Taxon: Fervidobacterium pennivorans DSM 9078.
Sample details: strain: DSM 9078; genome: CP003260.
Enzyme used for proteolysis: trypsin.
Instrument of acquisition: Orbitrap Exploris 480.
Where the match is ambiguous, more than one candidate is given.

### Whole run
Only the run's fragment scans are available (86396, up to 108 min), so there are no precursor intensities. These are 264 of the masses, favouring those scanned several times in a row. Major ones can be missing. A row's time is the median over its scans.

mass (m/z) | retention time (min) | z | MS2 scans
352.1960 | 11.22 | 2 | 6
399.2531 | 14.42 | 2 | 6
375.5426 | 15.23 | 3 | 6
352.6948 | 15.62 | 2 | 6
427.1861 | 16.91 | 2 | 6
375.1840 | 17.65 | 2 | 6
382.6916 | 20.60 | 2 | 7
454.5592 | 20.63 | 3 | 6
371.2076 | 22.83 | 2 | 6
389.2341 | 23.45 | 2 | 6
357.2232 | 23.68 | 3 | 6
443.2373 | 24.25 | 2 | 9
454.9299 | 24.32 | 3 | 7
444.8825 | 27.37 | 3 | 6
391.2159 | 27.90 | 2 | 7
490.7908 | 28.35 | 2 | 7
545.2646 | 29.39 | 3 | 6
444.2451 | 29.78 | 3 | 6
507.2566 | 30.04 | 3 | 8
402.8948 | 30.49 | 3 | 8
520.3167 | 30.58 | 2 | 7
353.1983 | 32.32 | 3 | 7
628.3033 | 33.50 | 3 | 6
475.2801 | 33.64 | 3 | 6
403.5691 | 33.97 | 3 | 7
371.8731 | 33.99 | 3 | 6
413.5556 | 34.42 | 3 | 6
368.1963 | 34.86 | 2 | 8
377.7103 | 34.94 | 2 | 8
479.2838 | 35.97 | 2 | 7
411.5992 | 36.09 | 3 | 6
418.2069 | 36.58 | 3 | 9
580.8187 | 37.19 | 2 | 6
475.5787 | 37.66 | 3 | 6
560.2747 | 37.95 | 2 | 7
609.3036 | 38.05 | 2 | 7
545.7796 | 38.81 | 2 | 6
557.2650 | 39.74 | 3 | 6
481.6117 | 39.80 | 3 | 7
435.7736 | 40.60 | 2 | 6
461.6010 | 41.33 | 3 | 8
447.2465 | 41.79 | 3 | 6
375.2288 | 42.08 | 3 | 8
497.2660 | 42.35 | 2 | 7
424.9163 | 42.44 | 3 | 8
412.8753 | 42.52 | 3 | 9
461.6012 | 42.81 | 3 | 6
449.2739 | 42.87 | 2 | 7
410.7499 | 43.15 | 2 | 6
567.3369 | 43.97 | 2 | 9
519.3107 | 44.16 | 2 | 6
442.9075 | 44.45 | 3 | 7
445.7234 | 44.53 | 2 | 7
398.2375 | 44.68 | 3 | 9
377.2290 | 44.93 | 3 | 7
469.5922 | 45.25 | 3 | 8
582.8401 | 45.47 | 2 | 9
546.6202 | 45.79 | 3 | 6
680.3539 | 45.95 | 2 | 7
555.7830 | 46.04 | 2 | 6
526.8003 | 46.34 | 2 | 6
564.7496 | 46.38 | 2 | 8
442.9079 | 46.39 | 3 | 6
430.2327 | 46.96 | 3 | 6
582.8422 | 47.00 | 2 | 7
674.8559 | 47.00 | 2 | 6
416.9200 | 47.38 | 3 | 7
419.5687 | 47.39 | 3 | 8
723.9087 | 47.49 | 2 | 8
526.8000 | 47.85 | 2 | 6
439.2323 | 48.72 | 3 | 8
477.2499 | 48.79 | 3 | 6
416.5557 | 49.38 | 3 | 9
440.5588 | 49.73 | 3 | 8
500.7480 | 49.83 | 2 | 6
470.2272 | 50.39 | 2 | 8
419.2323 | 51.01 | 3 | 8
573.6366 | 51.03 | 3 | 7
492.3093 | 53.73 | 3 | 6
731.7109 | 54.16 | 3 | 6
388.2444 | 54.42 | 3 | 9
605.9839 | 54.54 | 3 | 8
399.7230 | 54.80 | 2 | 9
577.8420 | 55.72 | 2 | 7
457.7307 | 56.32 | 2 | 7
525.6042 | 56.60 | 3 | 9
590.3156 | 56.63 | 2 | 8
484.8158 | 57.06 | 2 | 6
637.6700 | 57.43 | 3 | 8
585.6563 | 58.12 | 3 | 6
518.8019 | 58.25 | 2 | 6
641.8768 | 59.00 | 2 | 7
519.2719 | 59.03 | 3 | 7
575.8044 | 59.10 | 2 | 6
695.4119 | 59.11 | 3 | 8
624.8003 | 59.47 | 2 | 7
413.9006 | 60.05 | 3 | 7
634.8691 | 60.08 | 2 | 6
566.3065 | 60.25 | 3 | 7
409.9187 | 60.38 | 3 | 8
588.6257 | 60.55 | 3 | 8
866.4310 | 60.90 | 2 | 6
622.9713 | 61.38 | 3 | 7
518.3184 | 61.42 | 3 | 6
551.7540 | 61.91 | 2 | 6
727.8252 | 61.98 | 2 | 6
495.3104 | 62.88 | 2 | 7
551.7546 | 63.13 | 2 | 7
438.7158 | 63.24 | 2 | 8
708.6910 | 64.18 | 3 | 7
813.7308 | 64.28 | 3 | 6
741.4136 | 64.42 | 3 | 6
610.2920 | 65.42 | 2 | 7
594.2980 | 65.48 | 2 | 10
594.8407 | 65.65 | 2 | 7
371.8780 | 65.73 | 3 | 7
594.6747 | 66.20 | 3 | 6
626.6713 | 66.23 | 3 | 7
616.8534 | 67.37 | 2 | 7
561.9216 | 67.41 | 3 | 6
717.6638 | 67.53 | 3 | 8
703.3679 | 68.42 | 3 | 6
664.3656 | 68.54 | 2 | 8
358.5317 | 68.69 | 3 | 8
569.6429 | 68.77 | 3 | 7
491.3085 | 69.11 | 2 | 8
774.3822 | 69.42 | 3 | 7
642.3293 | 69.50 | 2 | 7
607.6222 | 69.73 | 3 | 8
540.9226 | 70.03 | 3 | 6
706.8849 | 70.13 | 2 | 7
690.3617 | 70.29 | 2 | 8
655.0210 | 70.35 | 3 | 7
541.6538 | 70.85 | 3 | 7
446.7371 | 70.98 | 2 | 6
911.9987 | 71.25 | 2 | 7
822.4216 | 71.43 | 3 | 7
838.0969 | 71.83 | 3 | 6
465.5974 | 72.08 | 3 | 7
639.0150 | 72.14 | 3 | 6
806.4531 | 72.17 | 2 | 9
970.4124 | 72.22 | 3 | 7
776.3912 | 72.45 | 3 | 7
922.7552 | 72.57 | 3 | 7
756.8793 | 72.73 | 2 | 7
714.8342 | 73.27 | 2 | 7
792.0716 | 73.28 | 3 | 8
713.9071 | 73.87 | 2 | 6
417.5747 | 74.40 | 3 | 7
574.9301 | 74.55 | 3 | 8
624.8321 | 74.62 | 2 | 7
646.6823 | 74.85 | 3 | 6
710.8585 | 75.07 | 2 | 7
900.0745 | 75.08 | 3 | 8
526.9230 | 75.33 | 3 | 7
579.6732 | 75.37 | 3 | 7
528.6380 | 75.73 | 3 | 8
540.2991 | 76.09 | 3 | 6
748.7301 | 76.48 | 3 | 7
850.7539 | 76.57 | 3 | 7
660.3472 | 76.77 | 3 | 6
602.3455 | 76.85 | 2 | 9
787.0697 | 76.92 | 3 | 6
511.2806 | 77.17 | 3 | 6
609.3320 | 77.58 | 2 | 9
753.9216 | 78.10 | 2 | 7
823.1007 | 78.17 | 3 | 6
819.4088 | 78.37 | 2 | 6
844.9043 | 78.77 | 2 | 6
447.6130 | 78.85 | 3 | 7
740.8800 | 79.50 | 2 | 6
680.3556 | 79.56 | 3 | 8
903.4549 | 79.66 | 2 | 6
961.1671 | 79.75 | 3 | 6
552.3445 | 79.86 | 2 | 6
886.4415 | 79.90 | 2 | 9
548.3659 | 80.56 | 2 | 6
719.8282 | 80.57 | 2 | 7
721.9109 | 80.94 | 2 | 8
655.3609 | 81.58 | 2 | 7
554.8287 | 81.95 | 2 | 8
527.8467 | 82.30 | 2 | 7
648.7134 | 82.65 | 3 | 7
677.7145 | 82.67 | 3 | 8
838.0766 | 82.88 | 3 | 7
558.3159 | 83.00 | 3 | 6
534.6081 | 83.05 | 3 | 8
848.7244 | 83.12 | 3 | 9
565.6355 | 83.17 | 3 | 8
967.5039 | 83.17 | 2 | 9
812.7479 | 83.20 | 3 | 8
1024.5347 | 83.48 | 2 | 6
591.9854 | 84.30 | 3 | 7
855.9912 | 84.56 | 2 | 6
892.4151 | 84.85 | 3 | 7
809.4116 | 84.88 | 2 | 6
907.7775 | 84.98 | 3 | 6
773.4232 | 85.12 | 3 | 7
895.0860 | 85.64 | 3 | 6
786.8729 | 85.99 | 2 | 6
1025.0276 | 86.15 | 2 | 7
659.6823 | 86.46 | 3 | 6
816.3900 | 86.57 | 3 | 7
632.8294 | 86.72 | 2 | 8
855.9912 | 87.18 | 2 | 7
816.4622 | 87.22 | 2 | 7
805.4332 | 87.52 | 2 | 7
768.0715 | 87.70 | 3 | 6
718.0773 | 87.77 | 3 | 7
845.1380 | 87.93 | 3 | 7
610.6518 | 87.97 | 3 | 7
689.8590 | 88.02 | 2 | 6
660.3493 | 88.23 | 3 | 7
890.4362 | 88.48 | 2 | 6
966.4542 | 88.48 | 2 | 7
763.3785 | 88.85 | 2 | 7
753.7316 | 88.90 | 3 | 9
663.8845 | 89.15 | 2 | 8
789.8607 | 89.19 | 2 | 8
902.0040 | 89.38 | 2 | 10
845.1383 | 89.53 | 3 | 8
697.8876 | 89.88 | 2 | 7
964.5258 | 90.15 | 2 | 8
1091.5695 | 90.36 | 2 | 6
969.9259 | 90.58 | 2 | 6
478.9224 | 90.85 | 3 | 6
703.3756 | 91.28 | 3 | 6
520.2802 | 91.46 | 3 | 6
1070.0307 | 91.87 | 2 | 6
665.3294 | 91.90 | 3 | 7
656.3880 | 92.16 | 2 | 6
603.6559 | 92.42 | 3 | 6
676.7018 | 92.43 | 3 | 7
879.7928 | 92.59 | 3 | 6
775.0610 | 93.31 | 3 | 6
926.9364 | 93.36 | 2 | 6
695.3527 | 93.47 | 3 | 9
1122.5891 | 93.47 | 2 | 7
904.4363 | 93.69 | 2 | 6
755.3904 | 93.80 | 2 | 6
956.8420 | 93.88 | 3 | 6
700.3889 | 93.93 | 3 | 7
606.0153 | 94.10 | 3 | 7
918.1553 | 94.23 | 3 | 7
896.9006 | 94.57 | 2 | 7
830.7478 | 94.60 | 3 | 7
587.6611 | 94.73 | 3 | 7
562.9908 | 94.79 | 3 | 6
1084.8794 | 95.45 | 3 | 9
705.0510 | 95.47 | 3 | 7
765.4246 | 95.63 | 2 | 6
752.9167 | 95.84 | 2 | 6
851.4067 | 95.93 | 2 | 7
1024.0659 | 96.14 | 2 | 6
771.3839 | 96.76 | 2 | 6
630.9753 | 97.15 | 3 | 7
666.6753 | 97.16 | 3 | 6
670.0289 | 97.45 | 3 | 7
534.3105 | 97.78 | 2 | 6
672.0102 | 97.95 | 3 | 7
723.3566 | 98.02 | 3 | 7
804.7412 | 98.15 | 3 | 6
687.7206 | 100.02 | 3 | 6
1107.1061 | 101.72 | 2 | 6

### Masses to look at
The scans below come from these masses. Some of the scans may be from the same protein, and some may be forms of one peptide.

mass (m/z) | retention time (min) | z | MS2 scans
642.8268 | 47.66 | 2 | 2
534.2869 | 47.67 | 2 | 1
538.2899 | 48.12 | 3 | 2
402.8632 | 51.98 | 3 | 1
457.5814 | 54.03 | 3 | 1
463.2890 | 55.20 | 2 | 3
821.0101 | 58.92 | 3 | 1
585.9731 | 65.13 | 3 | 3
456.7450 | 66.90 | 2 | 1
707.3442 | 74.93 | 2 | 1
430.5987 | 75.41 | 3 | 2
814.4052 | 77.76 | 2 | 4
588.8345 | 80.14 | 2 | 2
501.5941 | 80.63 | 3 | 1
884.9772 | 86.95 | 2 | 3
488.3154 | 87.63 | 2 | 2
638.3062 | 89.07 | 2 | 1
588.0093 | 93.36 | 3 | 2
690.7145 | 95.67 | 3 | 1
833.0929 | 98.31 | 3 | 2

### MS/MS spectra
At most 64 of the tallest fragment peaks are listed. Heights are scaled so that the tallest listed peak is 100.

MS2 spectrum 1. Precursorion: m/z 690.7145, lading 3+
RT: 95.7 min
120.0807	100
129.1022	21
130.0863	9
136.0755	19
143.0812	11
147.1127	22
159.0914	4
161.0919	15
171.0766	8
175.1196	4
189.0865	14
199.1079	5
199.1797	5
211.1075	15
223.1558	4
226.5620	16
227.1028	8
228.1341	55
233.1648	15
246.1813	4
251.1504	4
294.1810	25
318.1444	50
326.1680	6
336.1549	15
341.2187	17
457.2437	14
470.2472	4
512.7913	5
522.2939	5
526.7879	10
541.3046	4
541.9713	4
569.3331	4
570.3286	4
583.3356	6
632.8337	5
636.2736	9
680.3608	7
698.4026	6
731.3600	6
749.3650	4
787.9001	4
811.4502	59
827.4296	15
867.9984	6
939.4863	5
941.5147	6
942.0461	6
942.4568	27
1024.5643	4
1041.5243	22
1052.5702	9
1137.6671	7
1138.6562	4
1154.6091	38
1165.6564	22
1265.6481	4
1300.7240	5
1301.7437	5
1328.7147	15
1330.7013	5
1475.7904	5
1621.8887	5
Assigned peaks:
147.1127,y1 +K
294.1810,y2 +F
457.2437,y3 +Y
570.3286,y4 +L
698.4026,y11^2
1621.8887,y13 +PE
811.4502,y13^2
867.9984,y14^2 +I
189.0865,b2 +ST
336.1549,b3 +F
129.1022,y1-H2O
130.0863,y1-NH3
171.0766,b2-H2O
318.1444,b3-H2O
161.0919,a2
199.1079,PE-CO internal
227.1028,PE internal
120.0807,imm(F)
136.0755,imm(Y)
First choice: STFIPELTLRDNLLYFK (secure, 99%)
Protein: ABC-type multidrug transport system, ATPase component (Ferpe_1610, H9UDS6)
Another precursor seems to contribute: VQLVDFGTFEVK (2+, m/z 691.37): b2 228.1341, y2 246.1813, b3 341.2187, y4 522.2939, y6 680.3608, y7 827.4296, y8 942.4568, y9 1041.5243, y10 1154.6091

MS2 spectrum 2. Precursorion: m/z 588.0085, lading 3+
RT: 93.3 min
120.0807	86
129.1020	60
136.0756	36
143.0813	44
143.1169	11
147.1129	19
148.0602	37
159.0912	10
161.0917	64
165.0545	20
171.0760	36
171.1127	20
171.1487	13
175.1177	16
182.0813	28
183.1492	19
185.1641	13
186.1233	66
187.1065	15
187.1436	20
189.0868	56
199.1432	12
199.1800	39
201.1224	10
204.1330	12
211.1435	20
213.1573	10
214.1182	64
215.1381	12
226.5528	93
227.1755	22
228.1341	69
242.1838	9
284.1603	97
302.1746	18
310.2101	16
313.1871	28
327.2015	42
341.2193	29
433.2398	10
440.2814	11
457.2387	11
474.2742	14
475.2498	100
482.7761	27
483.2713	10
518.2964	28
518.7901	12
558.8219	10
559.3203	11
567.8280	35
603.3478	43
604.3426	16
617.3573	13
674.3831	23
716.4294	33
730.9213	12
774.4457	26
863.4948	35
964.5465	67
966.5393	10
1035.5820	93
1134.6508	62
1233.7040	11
Assigned peaks:
147.1129,y1 +K
204.1330,y2 +G
475.2498,y5 +PSS
603.3478,y6 +K
716.4294,y7 +I
863.4948,y8 +F
964.5465,y9 +T
482.7761,y9^2
1035.5820,y10 +A
518.2964,y10^2
1134.6508,y11 +V
567.8280,y11^2
1233.7040,y12 +V
617.3573,y12^2
674.3831,y13^2 +N
730.9213,y14^2 +L
189.0868,b2 +ST
302.1746,b3 +L
129.1020,y1-H2O
186.1233,y2-H2O
187.1065,y2-NH3
457.2387,y5-H2O
558.8219,y11-H2O^2
559.3203,y11-NH3^2
171.0760,b2-H2O
284.1603,b3-H2O
161.0917,a2
143.1169,VA-CO internal
171.1127,VA internal
171.1487,VV-CO internal
187.1436,TL-CO internal
199.1432,VV internal
199.1800,LL-CO internal
214.1182,NV internal
215.1381,TL internal
227.1755,LL internal
228.1341,LN internal
242.1838,IK internal
313.1871,NVV internal
327.2015,LNV internal
341.2193,LLN internal
120.0807,imm(F)
First choice: STLLNVVATFIKPSSGK (favoured, 75%); STLLNVVATFLKPSSGK (outside chance, 25%)
The sequence fits with Ile and with Leu.
Protein: ABC-type multidrug transport system, ATPase component (Ferpe_1610, H9UDS6)

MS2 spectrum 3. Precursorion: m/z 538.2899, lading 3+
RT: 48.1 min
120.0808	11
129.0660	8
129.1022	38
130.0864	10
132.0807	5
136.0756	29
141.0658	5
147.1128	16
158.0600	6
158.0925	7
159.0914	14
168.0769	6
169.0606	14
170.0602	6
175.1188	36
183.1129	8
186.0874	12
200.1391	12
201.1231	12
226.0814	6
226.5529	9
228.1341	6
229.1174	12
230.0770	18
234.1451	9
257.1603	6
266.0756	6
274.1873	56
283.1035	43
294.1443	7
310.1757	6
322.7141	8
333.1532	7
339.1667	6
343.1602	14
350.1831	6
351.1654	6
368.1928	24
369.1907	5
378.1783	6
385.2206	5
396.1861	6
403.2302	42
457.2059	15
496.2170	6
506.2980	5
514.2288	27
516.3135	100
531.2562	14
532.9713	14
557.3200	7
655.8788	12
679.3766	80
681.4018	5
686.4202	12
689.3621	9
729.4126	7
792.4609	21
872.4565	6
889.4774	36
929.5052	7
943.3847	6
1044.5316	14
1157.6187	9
Assigned peaks:
147.1128,y1 +K
234.1451,y2 +S
686.4202,y6
929.5052,y8 +EN
1044.5316,y9 +D
1157.6187,y10 +L
229.1174,b2 +ID
343.1602,b3 +N
129.1022,y1-H2O
130.0864,y1-NH3
201.1231,a2
First choice: IDNLLDENPNKLSK (probable, 90%)
Protein: ABC-type multidrug transport system, ATPase component (Ferpe_1610, H9UDS6)

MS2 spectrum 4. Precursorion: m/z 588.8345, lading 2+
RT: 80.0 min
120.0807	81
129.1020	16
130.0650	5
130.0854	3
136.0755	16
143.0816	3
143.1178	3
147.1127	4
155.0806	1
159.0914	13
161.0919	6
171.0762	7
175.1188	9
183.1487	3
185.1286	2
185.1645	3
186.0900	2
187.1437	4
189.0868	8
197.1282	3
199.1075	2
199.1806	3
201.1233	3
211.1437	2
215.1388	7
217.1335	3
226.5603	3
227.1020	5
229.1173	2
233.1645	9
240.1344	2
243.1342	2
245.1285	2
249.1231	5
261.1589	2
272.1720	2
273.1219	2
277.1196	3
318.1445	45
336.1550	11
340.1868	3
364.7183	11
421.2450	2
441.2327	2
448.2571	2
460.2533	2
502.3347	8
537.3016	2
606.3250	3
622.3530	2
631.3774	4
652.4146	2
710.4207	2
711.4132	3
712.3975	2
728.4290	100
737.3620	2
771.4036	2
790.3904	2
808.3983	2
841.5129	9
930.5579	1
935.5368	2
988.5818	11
Compared with scan 1, the neutral mass is about 893.47 Da lighter. Recurring here: that scan's b2 and b3. Moved by the same mass, divided by the ion's charge: that scan's y13 to 728.4290 (y6 here), y13^2 to 364.7183 (y6^2 here).
Assigned peaks:
175.1188,y1 +R
502.3347,y4 +LTL
631.3774,y5 +E
728.4290,y6 +P
364.7183,y6^2
841.5129,y7 +I
988.5818,y8 +F
189.0868,b2 +ST
336.1550,b3 +F
710.4207,y6-H2O
171.0762,b2-H2O
318.1445,b3-H2O
161.0919,a2
183.1487,IP-CO internal
187.1437,LT-CO internal
197.1282,LT-H2O internal
199.1075,PE-CO internal
211.1437,IP internal
215.1388,LT internal
227.1020,PE internal
233.1645,FI-CO internal
243.1342,EL internal
249.1231,TF internal
261.1589,FI internal
340.1868,IPE internal
441.2327,PELT internal
120.0807,imm(F)
First choice: STFIPELTLR (secure, 99%)
Protein: ABC-type multidrug transport system, ATPase component (Ferpe_1610, H9UDS6)

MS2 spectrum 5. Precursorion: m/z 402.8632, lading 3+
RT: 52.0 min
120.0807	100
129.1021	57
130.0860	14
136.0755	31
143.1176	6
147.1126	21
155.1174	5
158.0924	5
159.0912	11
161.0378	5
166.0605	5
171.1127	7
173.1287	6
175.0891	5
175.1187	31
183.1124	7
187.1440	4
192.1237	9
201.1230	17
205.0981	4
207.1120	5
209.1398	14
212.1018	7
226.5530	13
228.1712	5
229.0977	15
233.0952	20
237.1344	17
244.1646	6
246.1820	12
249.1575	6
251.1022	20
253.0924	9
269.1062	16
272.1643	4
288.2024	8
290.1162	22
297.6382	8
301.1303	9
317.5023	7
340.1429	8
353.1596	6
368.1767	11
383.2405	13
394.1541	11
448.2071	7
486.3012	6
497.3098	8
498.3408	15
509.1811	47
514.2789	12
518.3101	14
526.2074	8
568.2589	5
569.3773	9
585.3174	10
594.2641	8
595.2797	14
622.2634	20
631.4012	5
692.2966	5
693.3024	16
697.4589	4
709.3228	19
Assigned peaks:
147.1126,y1 +K
246.1820,y2 +V
383.2405,y3 +H
192.1237,y3^2
514.2789,y4 +M
585.3174,y5 +A
317.5023,y8^3 +HDI
394.1541,b3 +C[Pyro-carbamidomethyl]IH
509.1811,b4 +D
622.2634,b5 +I
693.3024,b6 +A
129.1021,y1-H2O
130.0860,y1-NH3
228.1712,y2-H2O
229.0977,a2
340.1429,AMH internal
368.1767,MHV internal
First choice: C[Pyro-carbamidomethyl]IHDIAMHVK (favoured, 70%)
Protein: ABC-type multidrug transport system, ATPase component (Ferpe_1610, H9UDS6), if the peptide is right

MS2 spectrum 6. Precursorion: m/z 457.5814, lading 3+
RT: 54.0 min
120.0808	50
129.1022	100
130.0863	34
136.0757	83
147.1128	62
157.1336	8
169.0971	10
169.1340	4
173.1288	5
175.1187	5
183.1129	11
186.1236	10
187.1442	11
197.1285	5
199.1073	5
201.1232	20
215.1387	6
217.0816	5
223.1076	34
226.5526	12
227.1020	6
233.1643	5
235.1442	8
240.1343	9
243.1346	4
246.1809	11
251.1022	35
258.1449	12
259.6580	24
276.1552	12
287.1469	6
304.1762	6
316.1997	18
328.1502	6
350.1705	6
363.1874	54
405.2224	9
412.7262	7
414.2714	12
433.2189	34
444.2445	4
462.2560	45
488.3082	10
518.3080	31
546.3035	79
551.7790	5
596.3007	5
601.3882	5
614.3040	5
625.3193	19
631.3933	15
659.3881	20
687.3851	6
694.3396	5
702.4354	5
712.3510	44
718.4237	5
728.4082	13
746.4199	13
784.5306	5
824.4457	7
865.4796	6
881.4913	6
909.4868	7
Assigned peaks:
147.1128,y1 +K
276.1552,y2 +E
363.1874,y3 +S
462.2560,y4 +V
625.3193,y5 +Y
712.3510,y6 +S
304.1762,b2 +FR
433.2189,b3 +E
546.3035,b4 +L
659.3881,b5 +I
746.4199,b6 +S
909.4868,b7 +Y
129.1022,y1-H2O
130.0863,y1-NH3
258.1449,y2-H2O
444.2445,y4-H2O
694.3396,y6-H2O
287.1469,b2-NH3
728.4082,b6-H2O
405.2224,a3
518.3080,a4
631.3933,a5
718.4237,a6
881.4913,a7
173.1288,IS-CO internal
183.1129,IS-H2O internal
201.1232,IS internal
215.1387,EL-CO internal
217.0816,SE internal
223.1076,SY-CO internal
243.1346,EL internal
251.1022,SY internal
350.1705,SYV internal
120.0808,imm(F)
136.0757,imm(Y)
First choice: FRELISYVSEK (secure, 99%)
Protein: ABC-type multidrug transport system, ATPase component (Ferpe_1610, H9UDS6)

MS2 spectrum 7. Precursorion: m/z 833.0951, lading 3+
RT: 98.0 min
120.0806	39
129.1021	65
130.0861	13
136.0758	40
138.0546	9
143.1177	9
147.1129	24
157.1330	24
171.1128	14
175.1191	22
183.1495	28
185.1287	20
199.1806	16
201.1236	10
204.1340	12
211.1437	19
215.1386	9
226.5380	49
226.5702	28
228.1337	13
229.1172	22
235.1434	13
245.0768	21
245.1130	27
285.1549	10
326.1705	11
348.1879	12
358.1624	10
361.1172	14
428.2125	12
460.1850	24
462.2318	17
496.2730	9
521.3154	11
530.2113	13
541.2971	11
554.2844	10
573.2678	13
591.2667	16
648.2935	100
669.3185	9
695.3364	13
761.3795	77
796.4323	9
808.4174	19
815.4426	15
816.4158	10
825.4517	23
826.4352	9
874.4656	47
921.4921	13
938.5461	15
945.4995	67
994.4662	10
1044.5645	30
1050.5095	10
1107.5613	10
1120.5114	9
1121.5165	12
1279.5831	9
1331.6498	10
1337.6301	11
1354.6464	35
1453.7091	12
Assigned peaks:
147.1129,y1 +K
204.1340,y2 +G
348.1879,y4 +GS
462.2318,y5 +N
591.2667,y6 +E
648.2935,y7 +G
761.3795,y8 +I
874.4656,y9 +I
945.4995,y10 +A
1044.5645,y11 +V
185.1287,b2 +AL
428.2125,b4 +EN
541.2971,b5 +I
825.4517,b8 +NGI
1354.6464,b13
1453.7091,b14 +V
129.1021,y1-H2O
130.0861,y1-NH3
573.2678,y6-H2O
695.3364,b7-NH3
808.4174,b8-NH3
1337.6301,b13-NH3
157.1330,a2
143.1177,GI-CO internal
171.1128,GI internal
201.1236,ID-CO internal
228.1337,NI internal
229.1172,ID internal
285.1549,ING internal
First choice: ALENINGIIDDGEVVAIIGENGSGK (secure, 99%)
Protein: ABC-type multidrug transport system, ATPase component (Ferpe_1610, H9UDS6)

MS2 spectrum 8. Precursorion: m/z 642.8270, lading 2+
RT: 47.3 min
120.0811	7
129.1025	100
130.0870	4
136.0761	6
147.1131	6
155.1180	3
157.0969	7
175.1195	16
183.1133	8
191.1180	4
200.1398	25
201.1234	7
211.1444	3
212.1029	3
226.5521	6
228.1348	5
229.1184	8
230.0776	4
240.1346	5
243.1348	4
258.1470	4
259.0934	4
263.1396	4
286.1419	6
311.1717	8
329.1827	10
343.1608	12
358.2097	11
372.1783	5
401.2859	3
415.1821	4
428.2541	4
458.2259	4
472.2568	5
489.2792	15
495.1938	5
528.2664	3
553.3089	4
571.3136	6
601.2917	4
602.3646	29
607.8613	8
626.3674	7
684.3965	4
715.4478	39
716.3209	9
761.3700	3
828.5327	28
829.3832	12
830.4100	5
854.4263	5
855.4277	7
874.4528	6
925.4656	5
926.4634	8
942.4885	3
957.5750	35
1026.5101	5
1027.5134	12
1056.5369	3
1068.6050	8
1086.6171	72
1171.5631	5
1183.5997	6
Compared with scan 3, this peptide measures about 328.21 Da lighter. Recurring here: scan 3's b2, b3 and y1. Shifted by that mass: scan 3's y6 to 358.2097 (y3 here), y8 to 601.2917 (y5 here), y9 to 716.3209 (y6 here).
Assigned peaks:
147.1131,y1 +K
358.2097,y3 +PN
472.2568,y4 +N
601.2917,y5 +E
716.3209,y6 +D
942.4885,y8 +LL
1056.5369,y9 +N
1171.5631,y10 +D
229.1184,b2 +ID
343.1608,b3 +N
129.1025,y1-H2O
130.0870,y1-NH3
925.4656,y8-NH3
201.1234,a2
First choice: IDNLLDENPNK (probable, 90%)
Protein: ABC-type multidrug transport system, ATPase component (Ferpe_1610, H9UDS6)
Another precursor seems to contribute: AKEELIISNLR (2+, m/z 643.38): y1 175.1195, b2 200.1398, b3 329.1827, b4 458.2259, y4 489.2792, b5 571.3136, y5 602.3646, b6 684.3965, y6 715.4478, y7 828.5327, y8 957.5750, y9 1086.6171

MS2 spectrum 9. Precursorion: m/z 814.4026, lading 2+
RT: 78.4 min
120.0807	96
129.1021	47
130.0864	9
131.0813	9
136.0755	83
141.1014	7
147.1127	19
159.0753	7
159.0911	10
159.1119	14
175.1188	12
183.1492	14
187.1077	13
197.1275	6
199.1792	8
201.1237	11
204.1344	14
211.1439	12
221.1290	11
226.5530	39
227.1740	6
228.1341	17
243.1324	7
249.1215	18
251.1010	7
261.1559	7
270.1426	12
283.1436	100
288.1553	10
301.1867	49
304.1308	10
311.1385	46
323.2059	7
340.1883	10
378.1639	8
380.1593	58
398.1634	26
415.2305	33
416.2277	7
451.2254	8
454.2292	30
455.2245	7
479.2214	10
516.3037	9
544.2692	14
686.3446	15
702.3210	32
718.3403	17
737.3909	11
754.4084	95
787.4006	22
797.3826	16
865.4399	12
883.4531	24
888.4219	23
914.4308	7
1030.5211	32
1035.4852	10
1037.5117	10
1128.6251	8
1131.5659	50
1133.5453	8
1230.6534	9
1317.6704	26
Assigned peaks:
147.1127,y1 +K
204.1344,y2 +G
301.1867,y3 +P
415.2305,y4 +N
544.2692,y5 +E
754.4084,y7 +PL
883.4531,y8 +E
1030.5211,y9 +F
1131.5659,y10 +T
1317.6704,y12 +SV
311.1385,b2 +FY
129.1021,y1-H2O
130.0864,y1-NH3
187.1077,y2-NH3
737.3909,y7-NH3
865.4399,y8-H2O
380.1593,b3-H2O
283.1436,a2
183.1492,PL-CO internal
201.1237,VT internal
211.1439,PL internal
221.1290,TF-CO internal
243.1324,LE internal
249.1215,TF internal
251.1010,YS internal
270.1426,SVT-H2O internal
288.1553,SVT internal
340.1883,EPL internal
378.1639,TFE internal
398.1634,ENPG internal
454.2292,PLEN internal
120.0807,imm(F)
136.0755,imm(Y)
First choice: FYSVTFEPLENPGK (secure, 99%)
Protein: ABC-type multidrug transport system, ATPase component (Ferpe_1610, H9UDS6)

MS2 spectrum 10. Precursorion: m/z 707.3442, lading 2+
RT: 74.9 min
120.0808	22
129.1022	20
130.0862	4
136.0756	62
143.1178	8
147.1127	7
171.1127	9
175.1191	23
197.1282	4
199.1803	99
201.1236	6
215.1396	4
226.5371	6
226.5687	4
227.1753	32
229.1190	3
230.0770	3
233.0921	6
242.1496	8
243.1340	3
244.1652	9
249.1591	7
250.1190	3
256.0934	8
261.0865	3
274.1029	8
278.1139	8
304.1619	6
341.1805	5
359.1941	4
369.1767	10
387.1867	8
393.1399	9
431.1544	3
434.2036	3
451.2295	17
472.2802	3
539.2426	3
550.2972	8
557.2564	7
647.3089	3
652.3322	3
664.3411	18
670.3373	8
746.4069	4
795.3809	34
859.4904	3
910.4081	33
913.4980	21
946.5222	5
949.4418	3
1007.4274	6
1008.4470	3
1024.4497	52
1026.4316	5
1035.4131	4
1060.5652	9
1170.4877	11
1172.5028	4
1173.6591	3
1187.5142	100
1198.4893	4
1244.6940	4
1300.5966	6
Assigned peaks:
175.1191,y1 +R
304.1619,y2 +E
451.2295,y3 +F
550.2972,y4 +V
664.3411,y5 +N
795.3809,y6 +M
910.4081,y7 +D
1024.4497,y8 +N
1187.5142,y9 +Y
1300.5966,y10 +I
227.1753,b2 +LI
434.2036,y3-NH3
647.3089,y5-NH3
1007.4274,y8-NH3
1170.4877,y9-NH3
199.1803,a2
230.0770,ND internal
250.1190,YN-CO internal
278.1139,YN internal
393.1399,YND internal
120.0808,imm(F)
136.0756,imm(Y)
First choice: LIYNDMNVFER (secure, 99%)
Protein: ABC-type multidrug transport system, ATPase component (Ferpe_1610, H9UDS6)

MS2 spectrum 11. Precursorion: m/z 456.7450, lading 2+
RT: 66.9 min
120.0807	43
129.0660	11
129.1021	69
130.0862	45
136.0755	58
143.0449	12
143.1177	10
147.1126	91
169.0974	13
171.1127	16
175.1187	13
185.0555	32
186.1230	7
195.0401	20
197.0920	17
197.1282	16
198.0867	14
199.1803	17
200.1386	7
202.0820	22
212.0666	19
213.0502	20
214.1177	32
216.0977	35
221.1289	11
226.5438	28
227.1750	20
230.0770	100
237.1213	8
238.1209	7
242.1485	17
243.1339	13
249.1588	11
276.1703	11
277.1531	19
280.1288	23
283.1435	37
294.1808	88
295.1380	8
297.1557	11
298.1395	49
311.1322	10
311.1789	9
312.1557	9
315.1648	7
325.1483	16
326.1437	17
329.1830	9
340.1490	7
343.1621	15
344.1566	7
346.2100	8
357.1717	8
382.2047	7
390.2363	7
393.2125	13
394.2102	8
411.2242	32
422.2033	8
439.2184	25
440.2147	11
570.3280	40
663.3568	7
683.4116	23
Assigned peaks:
147.1126,y1 +K
294.1808,y2 +F
570.3280,y4 +LY
683.4116,y5 +L
230.0770,b2 +DN
343.1621,b3 +L
129.1021,y1-H2O
130.0862,y1-NH3
276.1703,y2-H2O
277.1531,y2-NH3
440.2147,y3-NH3
212.0666,b2-H2O
213.0502,b2-NH3
325.1483,b3-H2O
439.2184,b4-NH3
202.0820,a2
315.1648,a3
199.1803,LL-CO internal
227.1750,LL internal
390.2363,LLY internal
120.0807,imm(F)
136.0755,imm(Y)
First choice: DNLLYFK (outside chance, 35%)
Protein: ABC-type multidrug transport system, ATPase component (Ferpe_1610, H9UDS6), if the peptide is right

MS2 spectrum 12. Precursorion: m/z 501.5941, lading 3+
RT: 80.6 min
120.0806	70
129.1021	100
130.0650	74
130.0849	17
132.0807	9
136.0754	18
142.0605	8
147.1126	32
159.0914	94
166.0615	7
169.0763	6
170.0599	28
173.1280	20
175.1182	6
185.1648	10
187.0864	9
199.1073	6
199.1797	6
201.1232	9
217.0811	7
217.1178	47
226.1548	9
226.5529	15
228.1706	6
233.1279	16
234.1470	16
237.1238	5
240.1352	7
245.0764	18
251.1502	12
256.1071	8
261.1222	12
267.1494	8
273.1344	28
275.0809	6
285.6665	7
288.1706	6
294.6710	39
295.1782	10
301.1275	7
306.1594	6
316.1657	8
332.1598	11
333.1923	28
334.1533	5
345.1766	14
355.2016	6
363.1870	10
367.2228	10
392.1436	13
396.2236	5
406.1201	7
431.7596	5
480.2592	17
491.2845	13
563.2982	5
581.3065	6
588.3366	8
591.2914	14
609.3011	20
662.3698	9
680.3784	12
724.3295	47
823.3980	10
Assigned peaks:
147.1126,y1 +K
333.1923,y2 +W
480.2592,y3 +F
609.3011,y4 +E
724.3295,y5 +D
823.3980,y6 +V
228.1706,b2 +VK
680.3784,b6
129.1021,y1-H2O
130.0849,y1-NH3
316.1657,y2-NH3
591.2914,y4-H2O
662.3698,b6-H2O
392.1436,DEF internal
120.0806,imm(F)
159.0914,imm(W)
First choice: VKFFGTVDEFWK (secure, 99%)
Protein: ABC-type multidrug transport system, ATPase component (Ferpe_1610, H9UDS6)

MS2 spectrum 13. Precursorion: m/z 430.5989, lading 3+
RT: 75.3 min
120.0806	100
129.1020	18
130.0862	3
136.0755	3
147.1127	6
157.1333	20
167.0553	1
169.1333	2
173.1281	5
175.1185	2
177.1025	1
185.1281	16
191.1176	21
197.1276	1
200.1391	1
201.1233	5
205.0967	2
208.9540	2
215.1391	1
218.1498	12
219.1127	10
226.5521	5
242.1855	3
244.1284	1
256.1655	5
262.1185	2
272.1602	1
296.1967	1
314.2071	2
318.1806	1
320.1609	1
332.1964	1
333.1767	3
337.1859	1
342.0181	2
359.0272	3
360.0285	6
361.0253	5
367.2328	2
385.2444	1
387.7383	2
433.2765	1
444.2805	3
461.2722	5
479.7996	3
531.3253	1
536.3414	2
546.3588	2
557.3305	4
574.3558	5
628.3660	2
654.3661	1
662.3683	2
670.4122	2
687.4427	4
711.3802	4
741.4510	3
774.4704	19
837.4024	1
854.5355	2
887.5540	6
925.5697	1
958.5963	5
Assigned peaks:
147.1127,y1 +K
218.1498,y2 +A
333.1767,y3 +D
461.2722,y4 +K
574.3558,y5 +L
687.4427,y6 +L
774.4704,y7 +S
387.7383,y7^2
887.5540,y8 +I
444.2805,y8^2
958.5963,y9 +A
479.7996,y9^2
536.3414,y10^2 +L
219.1127,b2 +FA
332.1964,b3 +L
129.1020,y1-H2O
130.0862,y1-NH3
200.1391,y2-H2O
201.1233,y2-NH3
557.3305,y5-NH3
670.4122,y6-NH3
191.1176,a2
157.1333,AL-CO internal
185.1281,AL internal
242.1855,LK internal
244.1284,KD internal
256.1655,ALA internal
272.1602,AIS internal
296.1967,ISL-H2O internal
314.2071,ISL internal
385.2444,LAIS internal
120.0806,imm(F)
First choice: FALAISLLKDAK (secure, 99%)
Protein: ABC-type multidrug transport system, ATPase component (Ferpe_1610, H9UDS6)

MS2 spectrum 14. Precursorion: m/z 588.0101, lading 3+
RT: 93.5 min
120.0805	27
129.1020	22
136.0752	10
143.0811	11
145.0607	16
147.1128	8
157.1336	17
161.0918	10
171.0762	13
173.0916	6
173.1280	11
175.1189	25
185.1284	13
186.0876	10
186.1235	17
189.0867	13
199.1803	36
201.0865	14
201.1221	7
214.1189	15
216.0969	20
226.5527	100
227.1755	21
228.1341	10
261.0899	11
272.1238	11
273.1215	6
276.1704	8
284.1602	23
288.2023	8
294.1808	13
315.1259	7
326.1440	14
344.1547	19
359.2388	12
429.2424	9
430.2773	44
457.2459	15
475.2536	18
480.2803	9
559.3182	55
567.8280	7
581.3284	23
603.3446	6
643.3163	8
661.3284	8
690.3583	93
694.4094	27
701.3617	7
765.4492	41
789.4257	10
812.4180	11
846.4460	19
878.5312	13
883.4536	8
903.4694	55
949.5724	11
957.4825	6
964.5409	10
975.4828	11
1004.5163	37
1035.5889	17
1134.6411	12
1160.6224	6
Assigned peaks:
147.1128,y1 +K
475.2536,y5
603.3446,y6 +K
964.5409,y9 +TFI
1035.5889,y10 +A
1134.6411,y11 +V
567.8280,y11^2
189.0867,b2 +ST
129.1020,y1-H2O
186.1235,y2-H2O
457.2459,y5-H2O
559.3182,y11-NH3^2
171.0762,b2-H2O
284.1602,b3-H2O
161.0918,a2
120.0805,imm(F)
First choice: STLLNVVATFIKPSSGK (favoured, 70%); STLLNVVATFLKPSSGK (outside chance, 20%)
The sequence fits with Ile and with Leu.
Protein: ABC-type multidrug transport system, ATPase component (Ferpe_1610, H9UDS6)

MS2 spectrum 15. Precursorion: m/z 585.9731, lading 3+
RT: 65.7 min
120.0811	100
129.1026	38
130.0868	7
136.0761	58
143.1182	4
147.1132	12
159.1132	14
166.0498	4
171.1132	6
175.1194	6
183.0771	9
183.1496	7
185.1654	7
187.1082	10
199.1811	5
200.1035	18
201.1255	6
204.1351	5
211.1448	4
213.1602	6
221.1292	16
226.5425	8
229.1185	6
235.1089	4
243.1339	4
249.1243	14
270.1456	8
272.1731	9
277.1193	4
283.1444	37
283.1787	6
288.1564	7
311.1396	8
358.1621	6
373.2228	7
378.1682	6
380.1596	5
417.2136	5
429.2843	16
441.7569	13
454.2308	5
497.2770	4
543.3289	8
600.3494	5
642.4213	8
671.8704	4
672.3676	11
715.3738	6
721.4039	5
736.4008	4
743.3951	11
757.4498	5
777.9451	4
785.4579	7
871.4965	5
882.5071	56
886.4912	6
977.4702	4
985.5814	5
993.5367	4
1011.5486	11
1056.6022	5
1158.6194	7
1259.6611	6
Relative to scan 9, the neutral mass is about 128.11 Da heavier. Recurring here: scan 9's b2 and y1. Shifted by that mass: that scan's y3 to 429.2843 (y4 here), y4 to 543.3289 (y5 here), y5 to 672.3676 (y6 here), y7 to 882.5071 (y8 here), y8 to 1011.5486 (y9 here).
Assigned peaks:
147.1132,y1 +K
429.2843,y4 +PGK
543.3289,y5 +N
672.3676,y6 +E
785.4579,y7 +L
882.5071,y8 +P
441.7569,y8^2
1011.5486,y9 +E
1158.6194,y10 +F
1259.6611,y11 +T
311.1396,b2 +FY
129.1026,y1-H2O
130.0868,y1-NH3
993.5367,y9-H2O
497.2770,y9-H2O^2
380.1596,b3-H2O
283.1444,a2
159.1132,SV-CO internal
183.1496,PL-CO internal
187.1082,SV internal
201.1255,VT internal
211.1448,PL internal
221.1292,TF-CO internal
243.1339,LE internal
249.1243,TF internal
270.1456,SVT-H2O internal
277.1193,FE internal
283.1787,PGK internal
288.1564,SVT internal
378.1682,TFE internal
454.2308,PLEN internal
120.0811,imm(F)
136.0761,imm(Y)
First choice: FYSVTFEPLENPGKK (probable, 90%)
Protein: ABC-type multidrug transport system, ATPase component (Ferpe_1610, H9UDS6)
Another precursor seems to contribute: SKFSNLTDFDNLTPR (3+, m/z 585.63): y1 175.1194, y2 272.1731, y3 373.2228, y5 600.3494, y6 715.3738, y8 977.4702

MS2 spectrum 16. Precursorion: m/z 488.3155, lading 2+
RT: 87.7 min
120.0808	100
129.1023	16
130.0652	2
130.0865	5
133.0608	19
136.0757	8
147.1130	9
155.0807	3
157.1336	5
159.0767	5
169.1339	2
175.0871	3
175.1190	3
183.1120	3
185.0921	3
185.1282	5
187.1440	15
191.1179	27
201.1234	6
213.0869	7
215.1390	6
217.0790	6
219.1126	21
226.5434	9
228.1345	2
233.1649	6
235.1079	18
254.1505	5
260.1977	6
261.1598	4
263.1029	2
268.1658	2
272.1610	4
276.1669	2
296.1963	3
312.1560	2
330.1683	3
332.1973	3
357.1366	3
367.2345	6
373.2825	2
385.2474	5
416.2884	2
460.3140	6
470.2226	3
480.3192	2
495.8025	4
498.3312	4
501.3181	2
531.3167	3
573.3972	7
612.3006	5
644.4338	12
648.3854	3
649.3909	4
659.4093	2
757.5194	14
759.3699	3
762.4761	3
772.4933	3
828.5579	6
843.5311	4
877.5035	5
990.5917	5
Against scan 13, this peptide measures about 314.16 Da lighter. The peaks in common include that scan's b2, b3 and y1. Moved by the same mass: scan 13's y5 to 260.1977 (y2 here), y6 to 373.2825 (y3 here), y7 to 460.3140 (y4 here), y8 to 573.3972 (y5 here), y9 to 644.4338 (y6 here).
Assigned peaks:
147.1130,y1 +K
260.1977,y2 +L
373.2825,y3 +L
460.3140,y4 +S
573.3972,y5 +I
644.4338,y6 +A
757.5194,y7 +L
828.5579,y8 +A
219.1126,b2 +FA
332.1973,b3 +L
129.1023,y1-H2O
130.0865,y1-NH3
191.1179,a2
157.1336,AL-CO internal
183.1120,IS-H2O internal
185.1282,AL internal
201.1234,IS internal
254.1505,AIS-H2O internal
272.1610,AIS internal
385.2474,LAIS internal
120.0808,imm(F)
First choice: FALAISLLK (secure, 99%)
Protein: ABC-type multidrug transport system, ATPase component (Ferpe_1610, H9UDS6)

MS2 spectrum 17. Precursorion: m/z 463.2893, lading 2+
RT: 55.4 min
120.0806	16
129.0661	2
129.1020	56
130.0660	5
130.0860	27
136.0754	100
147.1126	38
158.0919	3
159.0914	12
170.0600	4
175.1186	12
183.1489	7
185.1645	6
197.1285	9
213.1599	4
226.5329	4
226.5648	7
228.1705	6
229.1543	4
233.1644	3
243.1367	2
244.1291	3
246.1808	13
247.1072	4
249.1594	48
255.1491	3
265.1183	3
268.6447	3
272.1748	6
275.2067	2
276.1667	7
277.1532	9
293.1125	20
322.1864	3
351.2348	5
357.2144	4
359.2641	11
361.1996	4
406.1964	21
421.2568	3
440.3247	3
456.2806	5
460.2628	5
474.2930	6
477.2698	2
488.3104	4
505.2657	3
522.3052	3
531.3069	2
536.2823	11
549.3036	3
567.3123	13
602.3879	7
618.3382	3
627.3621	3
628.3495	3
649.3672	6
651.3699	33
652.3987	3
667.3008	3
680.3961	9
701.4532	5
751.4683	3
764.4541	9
Assigned peaks:
147.1126,y1 +K
246.1808,y2 +V
359.2641,y3 +L
474.2930,y4 +D
602.3879,y5 +K
701.4532,y6 +V
351.2348,y6^2
567.3123,b5
680.3961,b6 +L
129.1020,y1-H2O
130.0860,y1-NH3
228.1705,y2-H2O
229.1543,y2-NH3
456.2806,y4-H2O
549.3036,b5-H2O
197.1285,a2
652.3987,a6
357.2144,KDL internal
First choice: [Gln->pyro-Glu]-QIVKDLVK (probable, 95%)
Protein: ABC-type multidrug transport system, ATPase component (Ferpe_1610, H9UDS6)

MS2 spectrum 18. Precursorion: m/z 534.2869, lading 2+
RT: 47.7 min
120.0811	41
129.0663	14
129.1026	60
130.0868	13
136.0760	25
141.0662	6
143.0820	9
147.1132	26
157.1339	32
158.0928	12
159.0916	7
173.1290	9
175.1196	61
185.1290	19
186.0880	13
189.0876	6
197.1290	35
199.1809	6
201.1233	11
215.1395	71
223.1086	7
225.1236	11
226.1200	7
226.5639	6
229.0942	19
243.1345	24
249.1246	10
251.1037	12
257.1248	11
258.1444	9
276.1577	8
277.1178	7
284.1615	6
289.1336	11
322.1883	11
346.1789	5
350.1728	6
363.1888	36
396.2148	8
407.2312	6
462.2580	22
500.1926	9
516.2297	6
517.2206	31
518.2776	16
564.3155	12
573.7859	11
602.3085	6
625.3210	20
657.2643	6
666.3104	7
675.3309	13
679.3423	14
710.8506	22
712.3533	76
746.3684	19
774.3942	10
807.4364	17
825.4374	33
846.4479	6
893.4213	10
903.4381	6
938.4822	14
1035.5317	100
Relative to scan 6, the neutral mass is about 303.16 Da lighter. Recurring here: scan 6's y1, y2, y3, y4, y5 and y6. Moved by the same mass: that scan's b4 to 243.1345 (b2 here).
Assigned peaks:
147.1132,y1 +K
276.1577,y2 +E
363.1888,y3 +S
462.2580,y4 +V
625.3210,y5 +Y
712.3533,y6 +S
825.4374,y7 +I
243.1345,b2 +EL
129.1026,y1-H2O
130.0868,y1-NH3
258.1444,y2-H2O
225.1236,b2-H2O
215.1395,a2
350.1728,SYV internal
136.0760,imm(Y)
First choice: ELISYVSEK (secure, 99%)
Protein: ABC-type multidrug transport system, ATPase component (Ferpe_1610, H9UDS6)

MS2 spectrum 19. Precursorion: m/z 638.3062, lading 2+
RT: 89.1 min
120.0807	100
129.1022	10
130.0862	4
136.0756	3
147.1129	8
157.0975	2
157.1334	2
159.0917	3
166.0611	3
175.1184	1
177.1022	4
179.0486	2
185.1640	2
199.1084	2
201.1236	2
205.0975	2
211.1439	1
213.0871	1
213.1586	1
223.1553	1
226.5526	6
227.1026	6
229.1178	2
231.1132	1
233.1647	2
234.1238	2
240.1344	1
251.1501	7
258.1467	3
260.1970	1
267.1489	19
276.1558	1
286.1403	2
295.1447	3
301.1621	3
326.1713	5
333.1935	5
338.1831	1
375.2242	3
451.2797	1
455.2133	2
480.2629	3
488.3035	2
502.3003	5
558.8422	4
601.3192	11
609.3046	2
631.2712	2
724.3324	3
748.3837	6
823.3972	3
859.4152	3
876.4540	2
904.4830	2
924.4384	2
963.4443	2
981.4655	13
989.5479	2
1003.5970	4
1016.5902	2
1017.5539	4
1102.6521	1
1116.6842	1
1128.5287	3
Relative to scan 12, the neutral mass is about 227.16 Da lighter. Shared peaks include that scan's y1, y2, y3, y4, y5 and y6.
Assigned peaks:
147.1129,y1 +K
333.1935,y2 +W
480.2629,y3 +F
609.3046,y4 +E
724.3324,y5 +D
823.3972,y6 +V
924.4384,y7 +T
981.4655,y8 +G
1128.5287,y9 +F
295.1447,b2 +FF
129.1022,y1-H2O
130.0862,y1-NH3
963.4443,y8-H2O
267.1489,a2
177.1022,FG-CO internal
201.1236,TV internal
205.0975,FG internal
240.1344,GTV-H2O internal
258.1467,GTV internal
120.0807,imm(F)
159.0917,imm(W)
First choice: FFGTVDEFWK (secure, 99%)
Protein: ABC-type multidrug transport system, ATPase component (Ferpe_1610, H9UDS6)

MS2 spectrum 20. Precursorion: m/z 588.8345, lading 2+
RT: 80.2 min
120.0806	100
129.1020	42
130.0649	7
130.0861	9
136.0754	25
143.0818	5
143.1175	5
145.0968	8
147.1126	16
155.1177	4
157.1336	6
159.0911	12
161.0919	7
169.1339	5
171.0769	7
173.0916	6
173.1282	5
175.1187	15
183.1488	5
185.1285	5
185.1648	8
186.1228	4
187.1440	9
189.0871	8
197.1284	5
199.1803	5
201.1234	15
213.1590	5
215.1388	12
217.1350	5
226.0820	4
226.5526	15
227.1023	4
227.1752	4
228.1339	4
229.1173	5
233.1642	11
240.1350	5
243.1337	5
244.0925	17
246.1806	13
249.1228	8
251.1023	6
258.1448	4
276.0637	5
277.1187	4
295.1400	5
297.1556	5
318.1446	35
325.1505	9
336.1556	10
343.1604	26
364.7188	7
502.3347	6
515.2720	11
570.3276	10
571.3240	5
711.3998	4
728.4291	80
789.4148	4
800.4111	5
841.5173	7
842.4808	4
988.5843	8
The same precursor as scan 4 and at about the same time. Recurring here: that scan's b2, b3, y1, y4, y6, y6^2, y7 and y8.
Assigned peaks:
175.1187,y1 +R
502.3347,y4 +LTL
728.4291,y6 +PE
364.7188,y6^2
841.5173,y7 +I
988.5843,y8 +F
189.0871,b2 +ST
336.1556,b3 +F
711.3998,y6-NH3
171.0769,b2-H2O
318.1446,b3-H2O
161.0919,a2
187.1440,LT-CO internal
197.1284,LT-H2O internal
215.1388,LT internal
227.1023,PE internal
243.1337,EL internal
249.1228,TF internal
120.0806,imm(F)
First choice: STFIPELTLR (secure, 99%)
Protein: ABC-type multidrug transport system, ATPase component (Ferpe_1610, H9UDS6)

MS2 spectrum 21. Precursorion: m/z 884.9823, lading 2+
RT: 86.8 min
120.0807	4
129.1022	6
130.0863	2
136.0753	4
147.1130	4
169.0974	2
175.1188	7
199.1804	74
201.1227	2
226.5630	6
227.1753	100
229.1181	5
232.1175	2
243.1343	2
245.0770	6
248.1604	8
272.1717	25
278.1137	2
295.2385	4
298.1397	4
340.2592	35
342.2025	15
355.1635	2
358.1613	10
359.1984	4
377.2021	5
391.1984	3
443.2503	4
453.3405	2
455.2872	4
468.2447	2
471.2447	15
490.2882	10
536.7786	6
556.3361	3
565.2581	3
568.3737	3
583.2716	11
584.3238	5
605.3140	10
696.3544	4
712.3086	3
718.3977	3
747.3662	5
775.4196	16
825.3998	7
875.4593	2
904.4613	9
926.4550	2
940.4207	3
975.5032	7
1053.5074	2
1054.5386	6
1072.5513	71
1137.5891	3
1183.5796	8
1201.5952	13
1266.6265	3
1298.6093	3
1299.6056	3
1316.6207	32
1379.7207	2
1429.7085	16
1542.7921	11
Assigned peaks:
147.1130,y1 +K
248.1604,y2 +T
377.2021,y3 +E
490.2882,y4 +I
605.3140,y5 +D
718.3977,y6 +L
775.4196,y7 +G
904.4613,y8 +E
975.5032,y9 +A
1072.5513,y10 +P
536.7786,y10^2
1201.5952,y11 +E
1316.6207,y12 +D
1429.7085,y13 +L
1542.7921,y14 +L
227.1753,b2 +II
340.2592,b3 +L
453.3405,b4 +L
568.3737,b5 +D
129.1022,y1-H2O
130.0863,y1-NH3
1054.5386,y10-H2O
1183.5796,y11-H2O
1298.6093,y12-H2O
1299.6056,y12-NH3
199.1804,a2
169.0974,PA internal
201.1227,LD-CO internal
229.1181,LD internal
243.1343,IE internal
245.0770,DE internal
298.1397,EPA internal
342.2025,LLD internal
355.1635,PAEG internal
358.1613,LDE internal
455.2872,ILLD internal
468.2447,PAEGL internal
471.2447,LLDE internal
583.2716,PAEGLD internal
First choice: IILLDEPAEGLDIETK (secure, 99%)
Protein: ABC-type multidrug transport system, ATPase component (Ferpe_1610, H9UDS6)

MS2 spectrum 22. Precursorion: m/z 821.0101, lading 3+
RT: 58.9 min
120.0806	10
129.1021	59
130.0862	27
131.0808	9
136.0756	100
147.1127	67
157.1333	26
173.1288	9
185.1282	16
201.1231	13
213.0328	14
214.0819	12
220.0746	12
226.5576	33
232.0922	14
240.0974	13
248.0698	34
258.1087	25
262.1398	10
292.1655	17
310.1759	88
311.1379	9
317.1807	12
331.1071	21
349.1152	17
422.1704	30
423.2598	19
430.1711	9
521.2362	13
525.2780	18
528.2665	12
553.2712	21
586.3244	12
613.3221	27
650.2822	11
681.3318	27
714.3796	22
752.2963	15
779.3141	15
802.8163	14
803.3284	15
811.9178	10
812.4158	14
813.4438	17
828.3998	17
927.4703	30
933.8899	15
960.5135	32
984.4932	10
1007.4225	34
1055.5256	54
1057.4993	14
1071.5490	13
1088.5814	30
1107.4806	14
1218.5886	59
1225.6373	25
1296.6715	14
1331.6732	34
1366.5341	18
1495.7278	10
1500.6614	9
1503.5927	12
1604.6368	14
Assigned peaks:
147.1127,y1 +K
262.1398,y2 +D
422.1704,y3 +C[Carbamidomethyl]
521.2362,y4 +V
650.2822,y5 +E
779.3141,y6 +E
1007.4225,y8 +EV
1366.5341,y11 +DED
1503.5927,y12 +H
752.2963,y12^2
1604.6368,y13 +T
802.8163,y13^2
933.8899,y15^2 +YV
1107.4806,y18^2 +TVF
248.0698,b2 +SC[Carbamidomethyl]
349.1152,b3 +T
129.1021,y1-H2O
130.0862,y1-NH3
331.1071,b3-H2O
430.1711,b4-H2O
220.0746,a2
120.0806,imm(F)
136.0756,imm(Y)
First choice: SC[Carbamidomethyl]TVFYVTHDEDEVEEVC[Carbamidomethyl]DK (secure, 99%)
Protein: ABC-type multidrug transport system, ATPase component (Ferpe_1610, H9UDS6)

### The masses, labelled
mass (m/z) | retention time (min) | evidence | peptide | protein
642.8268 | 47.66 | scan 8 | IDNLLDENPNK | ABC-type multidrug transport system, ATPase component (H9UDS6)
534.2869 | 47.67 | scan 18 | ELISYVSEK | ABC-type multidrug transport system, ATPase component (H9UDS6)
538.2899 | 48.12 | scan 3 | IDNLLDENPNKLSK | ABC-type multidrug transport system, ATPase component (H9UDS6)
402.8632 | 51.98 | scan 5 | C[Pyro-carbamidomethyl]IHDIAMHVK (uncertain) | ABC-type multidrug transport system, ATPase component (H9UDS6), if the peptide is right
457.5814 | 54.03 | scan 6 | FRELISYVSEK | ABC-type multidrug transport system, ATPase component (H9UDS6)
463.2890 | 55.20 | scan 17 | [Gln->pyro-Glu]-QIVKDLVK | ABC-type multidrug transport system, ATPase component (H9UDS6)
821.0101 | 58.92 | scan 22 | SC[Carbamidomethyl]TVFYVTHDEDEVEEVC[Carbamidomethyl]DK | ABC-type multidrug transport system, ATPase component (H9UDS6)
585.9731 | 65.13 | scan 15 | FYSVTFEPLENPGKK | ABC-type multidrug transport system, ATPase component (H9UDS6)
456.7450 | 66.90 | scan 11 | DNLLYFK (only a guess) | ABC-type multidrug transport system, ATPase component (H9UDS6), if the peptide is right
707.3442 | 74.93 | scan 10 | LIYNDMNVFER | ABC-type multidrug transport system, ATPase component (H9UDS6)
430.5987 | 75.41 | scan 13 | FALAISLLKDAK | ABC-type multidrug transport system, ATPase component (H9UDS6)
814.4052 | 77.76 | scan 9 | FYSVTFEPLENPGK | ABC-type multidrug transport system, ATPase component (H9UDS6)
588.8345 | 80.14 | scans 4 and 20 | STFIPELTLR | ABC-type multidrug transport system, ATPase component (H9UDS6)
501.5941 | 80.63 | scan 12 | VKFFGTVDEFWK | ABC-type multidrug transport system, ATPase component (H9UDS6)
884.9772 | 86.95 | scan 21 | IILLDEPAEGLDIETK | ABC-type multidrug transport system, ATPase component (H9UDS6)
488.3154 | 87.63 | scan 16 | FALAISLLK | ABC-type multidrug transport system, ATPase component (H9UDS6)
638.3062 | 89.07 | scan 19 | FFGTVDEFWK | ABC-type multidrug transport system, ATPase component (H9UDS6)
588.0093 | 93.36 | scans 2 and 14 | STLLNVVATFIKPSSGK (I or L uncertain) | ABC-type multidrug transport system, ATPase component (H9UDS6)
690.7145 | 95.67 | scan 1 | STFIPELTLRDNLLYFK | ABC-type multidrug transport system, ATPase component (H9UDS6)
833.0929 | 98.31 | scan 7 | ALENINGIIDDGEVVAIIGENGSGK | ABC-type multidrug transport system, ATPase component (H9UDS6)

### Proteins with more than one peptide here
- Scans 1, 2, 3, 4, 6, 7, 8, 9, 10, 12, 13, 14, 15, 16, 17, 18, 19, 20, 21 and 22: 18 peptides of ABC-type multidrug transport system, ATPase component (Ferpe_1610, H9UDS6). These scans cover residues 16-68, 75-102, 120-133, 139-174, 180-199, 208-219 and 224-238 of its 285 residues. Scans 5 and 11 may belong here too.